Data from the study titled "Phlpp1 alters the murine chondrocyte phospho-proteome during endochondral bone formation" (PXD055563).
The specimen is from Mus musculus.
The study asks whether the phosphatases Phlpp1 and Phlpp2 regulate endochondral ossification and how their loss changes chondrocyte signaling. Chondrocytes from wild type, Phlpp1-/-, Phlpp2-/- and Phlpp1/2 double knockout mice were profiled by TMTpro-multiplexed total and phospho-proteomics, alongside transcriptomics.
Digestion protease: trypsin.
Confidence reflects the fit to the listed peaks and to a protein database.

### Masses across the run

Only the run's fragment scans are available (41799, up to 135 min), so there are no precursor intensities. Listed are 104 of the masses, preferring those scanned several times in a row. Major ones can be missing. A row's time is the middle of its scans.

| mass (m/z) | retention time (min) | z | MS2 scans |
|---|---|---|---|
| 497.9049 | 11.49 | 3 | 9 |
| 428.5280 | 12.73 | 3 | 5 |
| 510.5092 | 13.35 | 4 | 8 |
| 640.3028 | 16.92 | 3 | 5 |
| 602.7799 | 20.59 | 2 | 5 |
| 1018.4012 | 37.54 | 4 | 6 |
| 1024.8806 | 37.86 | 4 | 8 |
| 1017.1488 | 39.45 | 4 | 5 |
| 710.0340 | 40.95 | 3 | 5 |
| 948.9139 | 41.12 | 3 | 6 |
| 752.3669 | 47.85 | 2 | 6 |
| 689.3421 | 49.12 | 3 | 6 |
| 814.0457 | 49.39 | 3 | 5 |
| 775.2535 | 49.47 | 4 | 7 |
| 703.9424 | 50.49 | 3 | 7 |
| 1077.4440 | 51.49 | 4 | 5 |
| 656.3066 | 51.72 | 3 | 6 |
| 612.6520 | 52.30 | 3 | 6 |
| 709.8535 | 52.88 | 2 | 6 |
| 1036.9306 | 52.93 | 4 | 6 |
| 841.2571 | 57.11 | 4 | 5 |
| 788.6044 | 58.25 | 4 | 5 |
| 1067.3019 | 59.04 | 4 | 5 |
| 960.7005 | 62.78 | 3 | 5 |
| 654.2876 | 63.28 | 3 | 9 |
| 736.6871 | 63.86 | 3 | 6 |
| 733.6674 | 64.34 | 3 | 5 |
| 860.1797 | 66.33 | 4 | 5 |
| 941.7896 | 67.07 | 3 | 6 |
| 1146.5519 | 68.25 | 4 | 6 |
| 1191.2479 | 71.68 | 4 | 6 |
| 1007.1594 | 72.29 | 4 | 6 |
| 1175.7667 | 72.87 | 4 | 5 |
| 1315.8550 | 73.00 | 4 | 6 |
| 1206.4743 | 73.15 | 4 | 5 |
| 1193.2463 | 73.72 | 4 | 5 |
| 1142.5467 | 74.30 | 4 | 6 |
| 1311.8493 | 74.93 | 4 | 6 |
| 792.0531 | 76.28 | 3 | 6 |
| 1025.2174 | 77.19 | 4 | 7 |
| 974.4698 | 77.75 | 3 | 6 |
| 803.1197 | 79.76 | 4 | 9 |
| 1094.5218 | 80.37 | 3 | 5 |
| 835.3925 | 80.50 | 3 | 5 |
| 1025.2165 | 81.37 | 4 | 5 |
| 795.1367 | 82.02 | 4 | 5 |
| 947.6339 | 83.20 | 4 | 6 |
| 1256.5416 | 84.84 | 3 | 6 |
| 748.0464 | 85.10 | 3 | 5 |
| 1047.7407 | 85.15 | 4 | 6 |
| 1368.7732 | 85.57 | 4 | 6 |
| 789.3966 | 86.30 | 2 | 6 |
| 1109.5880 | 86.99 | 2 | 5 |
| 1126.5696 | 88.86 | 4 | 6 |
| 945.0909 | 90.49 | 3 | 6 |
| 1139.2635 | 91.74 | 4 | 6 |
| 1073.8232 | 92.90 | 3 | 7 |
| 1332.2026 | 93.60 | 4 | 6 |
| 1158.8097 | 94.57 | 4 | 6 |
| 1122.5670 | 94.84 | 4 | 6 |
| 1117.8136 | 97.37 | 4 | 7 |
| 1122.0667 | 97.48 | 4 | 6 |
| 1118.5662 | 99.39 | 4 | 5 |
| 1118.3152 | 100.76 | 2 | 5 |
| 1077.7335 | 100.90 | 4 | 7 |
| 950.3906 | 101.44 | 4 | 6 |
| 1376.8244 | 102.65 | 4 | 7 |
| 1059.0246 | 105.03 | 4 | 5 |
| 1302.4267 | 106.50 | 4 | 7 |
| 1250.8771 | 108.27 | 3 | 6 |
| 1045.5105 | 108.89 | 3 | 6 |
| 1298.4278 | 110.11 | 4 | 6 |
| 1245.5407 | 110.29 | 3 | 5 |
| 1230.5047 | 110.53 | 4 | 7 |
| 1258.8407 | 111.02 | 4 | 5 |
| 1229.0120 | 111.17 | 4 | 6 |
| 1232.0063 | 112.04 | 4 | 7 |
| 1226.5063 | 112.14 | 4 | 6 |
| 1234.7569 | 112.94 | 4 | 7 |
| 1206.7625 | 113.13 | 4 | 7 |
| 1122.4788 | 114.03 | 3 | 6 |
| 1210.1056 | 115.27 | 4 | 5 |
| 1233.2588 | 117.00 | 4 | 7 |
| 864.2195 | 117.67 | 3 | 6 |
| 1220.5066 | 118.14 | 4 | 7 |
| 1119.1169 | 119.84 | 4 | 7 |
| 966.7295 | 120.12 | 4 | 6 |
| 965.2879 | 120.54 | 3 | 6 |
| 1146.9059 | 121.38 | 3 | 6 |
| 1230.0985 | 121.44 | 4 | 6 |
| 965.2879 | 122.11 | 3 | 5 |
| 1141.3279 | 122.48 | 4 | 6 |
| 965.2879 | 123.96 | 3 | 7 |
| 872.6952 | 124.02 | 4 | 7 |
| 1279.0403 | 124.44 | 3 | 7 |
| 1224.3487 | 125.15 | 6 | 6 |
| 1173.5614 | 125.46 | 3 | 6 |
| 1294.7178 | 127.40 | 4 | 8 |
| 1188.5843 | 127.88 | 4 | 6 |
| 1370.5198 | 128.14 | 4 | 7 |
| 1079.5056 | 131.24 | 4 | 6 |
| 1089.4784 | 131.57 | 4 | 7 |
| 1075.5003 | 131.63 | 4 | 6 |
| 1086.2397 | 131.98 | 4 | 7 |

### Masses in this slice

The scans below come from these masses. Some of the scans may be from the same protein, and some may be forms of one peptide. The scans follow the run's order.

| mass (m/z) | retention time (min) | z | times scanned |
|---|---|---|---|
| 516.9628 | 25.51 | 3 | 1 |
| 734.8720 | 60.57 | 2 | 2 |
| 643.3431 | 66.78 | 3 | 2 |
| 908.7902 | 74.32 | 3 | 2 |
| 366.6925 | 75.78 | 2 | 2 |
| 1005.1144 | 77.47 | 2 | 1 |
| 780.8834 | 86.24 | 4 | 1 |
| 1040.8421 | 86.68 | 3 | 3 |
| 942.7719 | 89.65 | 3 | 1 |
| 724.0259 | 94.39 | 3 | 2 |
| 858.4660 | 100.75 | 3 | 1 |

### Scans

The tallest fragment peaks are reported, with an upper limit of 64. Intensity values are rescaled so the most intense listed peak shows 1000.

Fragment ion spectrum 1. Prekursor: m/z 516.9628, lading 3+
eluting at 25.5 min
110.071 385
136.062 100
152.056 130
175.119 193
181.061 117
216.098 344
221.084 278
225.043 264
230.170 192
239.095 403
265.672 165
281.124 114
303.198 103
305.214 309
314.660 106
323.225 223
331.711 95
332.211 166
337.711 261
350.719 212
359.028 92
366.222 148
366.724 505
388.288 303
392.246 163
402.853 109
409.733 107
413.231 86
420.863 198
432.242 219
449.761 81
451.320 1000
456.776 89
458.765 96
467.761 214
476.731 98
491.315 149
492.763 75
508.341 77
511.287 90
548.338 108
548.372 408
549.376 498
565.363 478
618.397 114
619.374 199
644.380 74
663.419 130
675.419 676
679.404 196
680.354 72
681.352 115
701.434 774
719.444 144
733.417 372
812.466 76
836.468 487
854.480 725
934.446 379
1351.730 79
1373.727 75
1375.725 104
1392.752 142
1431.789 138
Fragment annotation: 110.071 imm H, 305.214 cleaved tag, 392.246 b1, 451.320 y1, 491.315 b2, 492.763 b6++, 511.287 precursor-NH3+++, 548.338 y2-NH3, 565.363 y2, 619.374 b3, 679.404 y3, 733.417 b4
Candidates:
- (+304.21)-SVQNHNNK(+304.21)	99%

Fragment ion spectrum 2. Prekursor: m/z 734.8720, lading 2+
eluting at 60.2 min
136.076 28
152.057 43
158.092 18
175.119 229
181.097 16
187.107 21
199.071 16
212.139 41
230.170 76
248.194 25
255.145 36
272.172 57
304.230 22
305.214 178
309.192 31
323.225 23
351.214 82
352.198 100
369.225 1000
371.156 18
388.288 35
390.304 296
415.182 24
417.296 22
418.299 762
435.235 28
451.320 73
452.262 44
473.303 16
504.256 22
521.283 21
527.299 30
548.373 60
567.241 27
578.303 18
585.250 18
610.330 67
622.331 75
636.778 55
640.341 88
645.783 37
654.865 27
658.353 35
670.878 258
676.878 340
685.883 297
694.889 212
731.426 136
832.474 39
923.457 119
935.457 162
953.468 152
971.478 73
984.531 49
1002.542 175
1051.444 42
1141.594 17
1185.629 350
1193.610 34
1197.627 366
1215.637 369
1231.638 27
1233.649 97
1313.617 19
Fragment annotation: 158.092 y1-NH3, 175.119 y1, 255.145 y2-NH3, 272.172 y2, 305.214 cleaved tag, 351.214 y3-H2O, 352.198 y3-NH3, 369.225 y3, 390.304 a1, 415.182 internal-PTDT, 418.299 b1, 452.262 y4-H3PO4, 640.341 y6-H3PO4, 685.883 precursor-H3PO4++, 731.426 b4, 832.474 b5, 953.468 y9-H3PO4, 1002.542 b7-H3PO4, 1051.444 y9
Candidates:
- (+304.21)-IPTDTST(+79.97)PPR	95%

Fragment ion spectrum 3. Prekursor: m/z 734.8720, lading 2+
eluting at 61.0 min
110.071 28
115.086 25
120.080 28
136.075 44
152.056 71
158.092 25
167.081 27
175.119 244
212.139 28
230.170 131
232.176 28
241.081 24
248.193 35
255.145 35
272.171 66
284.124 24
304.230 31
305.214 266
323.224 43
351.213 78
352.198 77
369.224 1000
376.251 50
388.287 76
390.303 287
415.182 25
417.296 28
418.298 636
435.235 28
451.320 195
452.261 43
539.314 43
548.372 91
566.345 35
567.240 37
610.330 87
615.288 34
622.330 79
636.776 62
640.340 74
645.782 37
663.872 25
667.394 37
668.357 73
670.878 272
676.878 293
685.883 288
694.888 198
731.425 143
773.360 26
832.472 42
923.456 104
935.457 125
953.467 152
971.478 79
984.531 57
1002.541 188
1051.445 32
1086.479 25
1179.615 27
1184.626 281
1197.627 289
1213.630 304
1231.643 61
Same precursor as scan 2. The peaks in common include that scan's b1, b4, b5, y1, y2, y3 and y9.
Fragment annotation: 158.092 y1-NH3, 175.119 y1, 255.145 y2-NH3, 272.171 y2, 305.214 cleaved tag, 351.213 y3-H2O, 352.198 y3-NH3, 369.224 y3, 390.303 a1, 415.182 internal-PTDT, 418.298 b1, 452.261 y4-H3PO4, 640.340 y6-H3PO4, 685.883 precursor-H3PO4++, 731.425 b4, 832.472 b5, 953.467 y9-H3PO4, 1002.541 b7-H3PO4, 1051.445 y9
Candidates:
- (+304.21)-IPTDTST(+79.97)PPR	98%

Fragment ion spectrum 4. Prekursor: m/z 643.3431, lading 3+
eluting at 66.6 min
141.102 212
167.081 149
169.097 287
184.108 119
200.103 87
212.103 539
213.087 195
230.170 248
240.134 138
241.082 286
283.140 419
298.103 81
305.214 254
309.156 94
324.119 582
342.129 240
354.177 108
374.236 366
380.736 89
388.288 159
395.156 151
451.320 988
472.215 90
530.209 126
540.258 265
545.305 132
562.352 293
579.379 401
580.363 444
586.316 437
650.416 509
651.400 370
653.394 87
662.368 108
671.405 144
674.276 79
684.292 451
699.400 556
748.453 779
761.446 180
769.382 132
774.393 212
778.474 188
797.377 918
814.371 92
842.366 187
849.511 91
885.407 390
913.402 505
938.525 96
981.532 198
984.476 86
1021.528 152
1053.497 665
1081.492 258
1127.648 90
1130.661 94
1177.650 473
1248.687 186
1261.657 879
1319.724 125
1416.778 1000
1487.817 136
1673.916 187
Fragment annotation: 283.140 internal-PNA, 305.214 cleaved tag, 354.177 internal-PNAA, 451.320 y1, 472.215 b1, 562.352 y2-NH3, 579.379 y2, 586.316 b3-H3PO4, 650.416 y3, 684.292 b3, 699.400 b4-H3PO4, 761.446 y4-NH3, 769.382 a4, 778.474 y4, 797.377 b4, 849.511 y5, 981.532 b7-H3PO4
Candidates:
- (+304.21)-S(+79.97)PDLPNAAQAQK(+304.21)	99%

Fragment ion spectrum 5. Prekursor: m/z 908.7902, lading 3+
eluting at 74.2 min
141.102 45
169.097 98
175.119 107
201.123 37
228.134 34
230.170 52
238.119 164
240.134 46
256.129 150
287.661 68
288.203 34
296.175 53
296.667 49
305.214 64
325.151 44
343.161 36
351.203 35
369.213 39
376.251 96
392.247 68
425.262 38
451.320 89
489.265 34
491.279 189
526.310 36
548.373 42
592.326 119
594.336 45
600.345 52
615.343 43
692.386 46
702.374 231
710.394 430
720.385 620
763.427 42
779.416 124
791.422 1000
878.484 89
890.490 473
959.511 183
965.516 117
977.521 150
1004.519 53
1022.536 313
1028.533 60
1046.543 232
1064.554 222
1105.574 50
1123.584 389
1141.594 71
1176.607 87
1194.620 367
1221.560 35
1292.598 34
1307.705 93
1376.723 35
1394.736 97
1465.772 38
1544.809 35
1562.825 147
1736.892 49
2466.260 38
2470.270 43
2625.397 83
Fragment annotation: 141.102 internal-PA-CO, 169.097 internal-PA, 175.119 y1, 201.123 internal-SL, 238.119 internal-SPA-H2O, 256.129 internal-SPA, 288.203 y2, 305.214 cleaved tag, 343.161 internal-SSPA, 369.213 internal-PASL, 376.251 b1, 425.262 y3, 491.279 b2, 526.310 y4, 592.326 b3, 692.386 y6-H2O, 702.374 b4-H2O, 710.394 y6, 720.385 b4, 763.427 a5, 779.416 y7-H3PO4, 791.422 b5, 878.484 y8-H3PO4, 890.490 b6, 959.511 b7-H2O, 965.516 y9-H3PO4, 977.521 b7, 1022.536 y10-H3PO4, 1046.543 b8-H2O, 1064.554 b8, 1123.584 y11-H3PO4, 1194.620 y12-H3PO4, 1221.560 y11, 1292.598 y12, 1307.705 y13-H3PO4, 1394.736 y14-H3PO4, 1465.772 y15-H3PO4, 1562.825 y16-H3PO4, 1736.892 y18-H3PO4
Candidates:
- (+304.21)-ADTQAVSSPASLATGSVS(+79.97)PSTHLR	99%

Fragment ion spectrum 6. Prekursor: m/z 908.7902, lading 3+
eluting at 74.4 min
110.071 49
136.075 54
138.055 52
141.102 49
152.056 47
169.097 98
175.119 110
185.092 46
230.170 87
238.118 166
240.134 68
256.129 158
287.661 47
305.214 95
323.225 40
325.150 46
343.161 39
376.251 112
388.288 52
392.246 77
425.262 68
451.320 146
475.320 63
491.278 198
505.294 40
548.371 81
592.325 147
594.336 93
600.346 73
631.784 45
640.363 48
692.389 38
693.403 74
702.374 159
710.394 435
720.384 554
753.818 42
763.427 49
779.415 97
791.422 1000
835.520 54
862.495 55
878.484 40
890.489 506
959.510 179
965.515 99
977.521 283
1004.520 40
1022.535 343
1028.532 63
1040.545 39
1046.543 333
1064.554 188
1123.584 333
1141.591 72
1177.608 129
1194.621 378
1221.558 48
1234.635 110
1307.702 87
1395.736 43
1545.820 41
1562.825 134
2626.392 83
The same precursor as scan 5 and at about the same time. Recurring here: that scan's b5, b6, b7, b8, y1, y3, y6 and y11.
Fragment annotation: 110.071 imm H, 141.102 internal-PA-CO, 169.097 internal-PA, 175.119 y1, 185.092 internal-SP, 238.118 internal-SPA-H2O, 256.129 internal-SPA, 305.214 cleaved tag, 343.161 internal-SSPA, 376.251 b1, 425.262 y3, 491.278 b2, 592.325 b3, 692.389 y6-H2O, 702.374 b4-H2O, 710.394 y6, 720.384 b4, 763.427 a5, 779.415 y7-H3PO4, 791.422 b5, 862.495 a6, 878.484 y8-H3PO4, 890.489 b6, 959.510 b7-H2O, 965.515 y9-H3PO4, 977.521 b7, 1022.535 y10-H3PO4, 1046.543 b8-H2O, 1064.554 b8, 1123.584 y11-H3PO4, 1194.621 y12-H3PO4, 1221.558 y11, 1307.702 y13-H3PO4, 1562.825 y16-H3PO4
Candidates:
- (+304.21)-ADTQAVSSPASLATGSVS(+79.97)PSTHLR	99%

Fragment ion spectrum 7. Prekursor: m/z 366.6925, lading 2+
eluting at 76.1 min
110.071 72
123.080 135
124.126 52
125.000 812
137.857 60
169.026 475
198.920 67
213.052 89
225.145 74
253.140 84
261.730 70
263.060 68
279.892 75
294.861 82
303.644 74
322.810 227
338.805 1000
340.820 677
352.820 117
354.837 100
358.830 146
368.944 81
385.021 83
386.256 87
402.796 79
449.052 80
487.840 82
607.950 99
Fragment annotation: -
Candidates: none found

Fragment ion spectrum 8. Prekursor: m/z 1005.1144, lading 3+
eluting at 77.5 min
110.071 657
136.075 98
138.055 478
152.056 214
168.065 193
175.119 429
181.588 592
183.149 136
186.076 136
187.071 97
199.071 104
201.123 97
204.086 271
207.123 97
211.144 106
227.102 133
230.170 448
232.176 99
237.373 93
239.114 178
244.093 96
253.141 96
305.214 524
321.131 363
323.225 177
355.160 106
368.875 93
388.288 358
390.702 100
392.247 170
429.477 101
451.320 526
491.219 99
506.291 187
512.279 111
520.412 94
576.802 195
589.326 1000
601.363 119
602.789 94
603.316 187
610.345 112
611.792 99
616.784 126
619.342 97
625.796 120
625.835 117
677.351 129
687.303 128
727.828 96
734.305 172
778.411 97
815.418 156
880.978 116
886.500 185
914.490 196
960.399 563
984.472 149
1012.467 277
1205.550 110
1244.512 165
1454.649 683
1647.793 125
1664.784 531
Fragment annotation: 110.071 imm H, 175.119 y1, 183.149 internal-PL-CO, 201.123 internal-IS, 211.144 internal-PL, 227.102 internal-PE, 239.114 internal-HT, 244.093 internal-EN, 305.214 cleaved tag, 392.247 b1, 491.219 y4, 506.291 b2, 576.802 b8-H3PO4++, 589.326 b3-H3PO4, 616.784 b8-H2O++, 625.796 b8++, 687.303 b3, 727.828 y13-H3PO4++, 734.305 y6, 815.418 b5-H3PO4, 914.490 b6-H3PO4, 960.399 y8, 984.472 a6, 1012.467 b6, 1244.512 y11-H3PO4, 1454.649 y13-H3PO4, 1664.784 y15-H3PO4
Candidates:
- (+304.21)-SNT(+79.97)PEVHTPLPISQS(+79.97)PENESNDR via the M+1 peak	90%
- (+304.21)-SNT(+79.97)PEVHTPLPIS(+79.97)QSPENESNDR via the M+1 peak	5%
The site of the modification is ambiguous.

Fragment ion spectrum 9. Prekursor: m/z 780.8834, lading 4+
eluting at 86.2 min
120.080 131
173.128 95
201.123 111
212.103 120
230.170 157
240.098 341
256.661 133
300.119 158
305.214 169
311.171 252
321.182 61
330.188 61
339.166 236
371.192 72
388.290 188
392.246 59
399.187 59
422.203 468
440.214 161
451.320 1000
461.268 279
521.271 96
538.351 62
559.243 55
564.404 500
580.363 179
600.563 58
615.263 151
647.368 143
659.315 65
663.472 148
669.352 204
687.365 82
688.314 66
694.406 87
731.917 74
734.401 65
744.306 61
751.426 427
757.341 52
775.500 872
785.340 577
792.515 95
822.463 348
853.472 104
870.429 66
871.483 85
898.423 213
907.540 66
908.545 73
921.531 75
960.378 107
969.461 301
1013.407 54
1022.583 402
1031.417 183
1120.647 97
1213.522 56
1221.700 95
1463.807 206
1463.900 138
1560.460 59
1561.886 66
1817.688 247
Fragment annotation: 300.119 internal-PSD, 305.214 cleaved tag, 392.246 b1, 399.187 internal-PSDV, 451.320 y1, 461.268 y6++, 559.243 b2, 580.363 y2, 615.263 internal-PSDVTD, 687.365 b4-H3PO4, 694.406 y3, 734.401 y4-NH3, 751.426 y4, 757.341 a4, 785.340 b4, 822.463 y5, 870.429 a5, 871.483 b6-H3PO4, 898.423 b5, 921.531 y6, 969.461 b6, 1022.583 y7
Candidates:
- (+304.21)-SS(+79.97)PEIAPSDVTDESEAVTVAGNEK(+304.21)	98%

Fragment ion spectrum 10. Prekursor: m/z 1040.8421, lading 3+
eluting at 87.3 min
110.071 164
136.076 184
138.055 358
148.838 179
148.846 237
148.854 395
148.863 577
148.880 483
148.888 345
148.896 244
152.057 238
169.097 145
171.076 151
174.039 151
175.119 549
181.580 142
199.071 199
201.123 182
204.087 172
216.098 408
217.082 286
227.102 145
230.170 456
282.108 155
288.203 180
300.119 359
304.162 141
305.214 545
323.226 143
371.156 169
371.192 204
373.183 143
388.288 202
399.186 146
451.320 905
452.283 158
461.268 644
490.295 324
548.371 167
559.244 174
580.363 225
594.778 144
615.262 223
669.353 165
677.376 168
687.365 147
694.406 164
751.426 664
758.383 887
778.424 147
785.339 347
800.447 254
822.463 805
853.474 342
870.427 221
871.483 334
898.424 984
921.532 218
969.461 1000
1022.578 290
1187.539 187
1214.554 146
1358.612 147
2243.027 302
Same neutral mass as scan 9, in a different charge state. The peaks in common include that scan's y1, y2, y3, y4, y5, y6, y6++ and y7.
Fragment annotation: 282.108 internal-PSD-H2O, 300.119 internal-PSD, 305.214 cleaved tag, 371.156 internal-APSD, 399.186 internal-PSDV, 451.320 y1, 461.268 y6++, 559.244 b2, 580.363 y2, 615.262 internal-PSDVTD, 677.376 y3-NH3, 687.365 b4-H3PO4, 694.406 y3, 751.426 y4, 785.339 b4, 800.447 b5-H3PO4, 822.463 y5, 870.427 a5, 871.483 b6-H3PO4, 898.424 b5, 921.532 y6, 969.461 b6, 1022.578 y7
Candidates:
- (+304.21)-SS(+79.97)PEIAPSDVTDESEAVTVAGNEK(+304.21)	85%
- (+304.21)-S(+79.97)SPEIAPSDVTDESEAVTVAGNEK(+304.21)	5%
The site of the modification is ambiguous.

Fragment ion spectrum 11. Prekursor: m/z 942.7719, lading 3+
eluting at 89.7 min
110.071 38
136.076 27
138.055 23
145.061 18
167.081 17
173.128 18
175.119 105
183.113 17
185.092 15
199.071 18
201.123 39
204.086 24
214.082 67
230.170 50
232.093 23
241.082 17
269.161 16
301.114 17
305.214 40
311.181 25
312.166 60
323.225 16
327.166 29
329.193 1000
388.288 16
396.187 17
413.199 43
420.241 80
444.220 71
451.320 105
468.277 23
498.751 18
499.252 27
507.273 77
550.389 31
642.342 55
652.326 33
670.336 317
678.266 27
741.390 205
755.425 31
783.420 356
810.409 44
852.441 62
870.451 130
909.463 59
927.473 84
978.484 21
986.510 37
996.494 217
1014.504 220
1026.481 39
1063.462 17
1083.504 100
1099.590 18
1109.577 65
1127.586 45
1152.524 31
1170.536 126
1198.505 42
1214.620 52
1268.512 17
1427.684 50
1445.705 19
Fragment annotation: 136.076 imm Y, 145.061 internal-SG, 167.081 internal-PS-H2O, 173.128 internal-LS-CO, 175.119 y1, 183.113 internal-LS-H2O, 185.092 internal-PS, 201.123 internal-LS, 214.082 internal-SGS-H2O, 232.093 internal-SGS, 305.214 cleaved tag, 311.181 y3-H2O, 312.166 y3-NH3, 329.193 y3, 420.241 b1, 444.220 y4, 507.273 b2, 642.342 a3, 652.326 b3-H2O, 670.336 b3, 741.390 y7, 755.425 a4, 783.420 b4, 810.409 y8-H3PO4, 852.441 b5-H2O, 870.451 b5, 909.463 b6-H2O, 927.473 b6, 986.510 a7, 996.494 b7-H2O, 1014.504 b7, 1026.481 y10-H3PO4, 1083.504 y11-H3PO4, 1099.590 a8, 1109.577 b8-H2O, 1127.586 b8, 1170.536 y12-H3PO4, 1214.620 b9, 1268.512 y12, 1427.684 b12-H2O, 1445.705 b12
Candidates:
- (+304.21)-DSYLSGSLSSGSLSGSES(+79.97)PSLDPGR	98%

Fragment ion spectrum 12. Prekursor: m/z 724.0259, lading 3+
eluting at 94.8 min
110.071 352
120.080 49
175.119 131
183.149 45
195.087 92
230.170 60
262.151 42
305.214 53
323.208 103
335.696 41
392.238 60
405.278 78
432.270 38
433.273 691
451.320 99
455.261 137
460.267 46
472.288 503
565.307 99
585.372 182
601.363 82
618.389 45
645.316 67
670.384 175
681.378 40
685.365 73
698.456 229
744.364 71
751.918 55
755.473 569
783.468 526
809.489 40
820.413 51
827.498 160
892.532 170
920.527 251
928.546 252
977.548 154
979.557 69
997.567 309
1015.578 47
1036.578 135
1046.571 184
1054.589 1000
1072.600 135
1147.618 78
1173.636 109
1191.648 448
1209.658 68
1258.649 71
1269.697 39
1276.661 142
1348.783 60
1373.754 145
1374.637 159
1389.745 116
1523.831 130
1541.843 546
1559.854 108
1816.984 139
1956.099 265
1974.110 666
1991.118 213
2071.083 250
Fragment annotation: 110.071 imm H, 175.119 y1, 195.087 internal-HG, 262.151 y2, 305.214 cleaved tag, 405.278 a1, 433.273 b1, 455.261 y4-NH3, 472.288 y4, 585.372 y5, 601.363 b3, 645.316 y11++, 670.384 b4-H3PO4, 698.456 y6, 744.364 b11-H3PO4++, 783.468 b5-H3PO4, 809.489 y7-H2O, 820.413 y15-H3PO4++, 827.498 y7, 920.527 b6-H3PO4, 928.546 y8, 977.548 b7-H3PO4, 997.567 y9-H3PO4, 1054.589 y10-H3PO4, 1191.648 y11-H3PO4, 1374.637 b10-H3PO4
Candidates:
- (+304.21)-QPAS(+79.97)LHGS(+79.97)TELLPLSR	98%

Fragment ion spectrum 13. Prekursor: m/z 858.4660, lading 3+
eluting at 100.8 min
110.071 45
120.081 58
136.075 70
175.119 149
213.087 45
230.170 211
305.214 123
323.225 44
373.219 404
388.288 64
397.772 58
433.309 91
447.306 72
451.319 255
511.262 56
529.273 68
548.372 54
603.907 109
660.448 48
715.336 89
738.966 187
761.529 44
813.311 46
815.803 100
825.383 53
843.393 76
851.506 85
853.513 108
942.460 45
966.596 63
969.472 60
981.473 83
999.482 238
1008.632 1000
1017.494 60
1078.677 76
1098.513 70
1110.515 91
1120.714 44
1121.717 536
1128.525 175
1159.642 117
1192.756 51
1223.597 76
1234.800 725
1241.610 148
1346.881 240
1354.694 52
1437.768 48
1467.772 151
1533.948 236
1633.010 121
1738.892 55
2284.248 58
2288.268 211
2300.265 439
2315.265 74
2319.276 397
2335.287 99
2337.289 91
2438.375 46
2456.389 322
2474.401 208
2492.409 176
Fragment annotation: 175.119 y1, 305.214 cleaved tag, 373.219 y3, 397.772 b2++, 447.306 b3++, 529.273 y5-H3PO4, 715.336 y7-H3PO4, 738.966 b8++, 813.311 y7, 843.393 y8-H3PO4, 942.460 y9-H3PO4, 999.482 y10-H3PO4, 1008.632 b4, 1121.717 b5, 1128.525 y11-H3PO4, 1234.800 b6, 1241.610 y12-H3PO4, 1354.694 y13-H3PO4, 1467.772 y14-H3PO4, 1533.948 b9, 1633.010 b10, 1738.892 y17-H3PO4
Candidates:
- (+304.21)-K(+304.21)GVDLLLEGVQGESS(+79.97)PTR	90%
- (+304.21)-K(+304.21)GVDLLLEGVQGES(+79.97)SPTR	10%
The site of the modification is ambiguous.

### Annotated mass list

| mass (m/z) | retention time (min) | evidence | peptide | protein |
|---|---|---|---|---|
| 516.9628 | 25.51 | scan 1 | (+304.21)-SVQNHNNK(+304.21) | Cltc |
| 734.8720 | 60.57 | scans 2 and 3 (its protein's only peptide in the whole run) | (+304.21)-IPTDTST(+79.97)PPR | Clock (rests on one peptide) |
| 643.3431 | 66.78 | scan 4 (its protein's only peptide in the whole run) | (+304.21)-S(+79.97)PDLPNAAQAQK(+304.21) | Smarca5 (rests on one peptide) |
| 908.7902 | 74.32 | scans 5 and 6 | (+304.21)-ADTQAVSSPASLATGSVS(+79.97)PSTHLR | Rps6kc1 |
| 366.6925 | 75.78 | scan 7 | no label | - |
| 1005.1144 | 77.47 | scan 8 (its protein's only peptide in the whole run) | (+304.21)-SNT(+79.97)PEVHTPLPISQS(+79.97)PENESNDR via the M+1 peak (site uncertain) | Kmt2a (rests on one peptide) |
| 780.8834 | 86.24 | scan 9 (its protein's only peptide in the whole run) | (+304.21)-SS(+79.97)PEIAPSDVTDESEAVTVAGNEK(+304.21) | Eps15 (rests on one peptide) |
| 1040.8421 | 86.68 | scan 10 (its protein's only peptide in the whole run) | (+304.21)-SS(+79.97)PEIAPSDVTDESEAVTVAGNEK(+304.21) (site uncertain) | Eps15 (rests on one peptide) |
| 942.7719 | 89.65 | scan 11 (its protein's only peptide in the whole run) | (+304.21)-DSYLSGSLSSGSLSGSES(+79.97)PSLDPGR | Zfp36l2 (rests on one peptide) |
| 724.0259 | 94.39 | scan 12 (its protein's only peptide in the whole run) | (+304.21)-QPAS(+79.97)LHGS(+79.97)TELLPLSR | Rabep2 (rests on one peptide) |
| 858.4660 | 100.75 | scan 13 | (+304.21)-K(+304.21)GVDLLLEGVQGESS(+79.97)PTR (site uncertain) | Rps6kc1 |

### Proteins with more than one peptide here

- Scans 5, 6 and 13: 2 peptides of Ribosomal protein S6 kinase delta-1 (Rps6kc1, Q8BLK9). These scans cover residues 267-284 and 541-564 of its 1056 residues.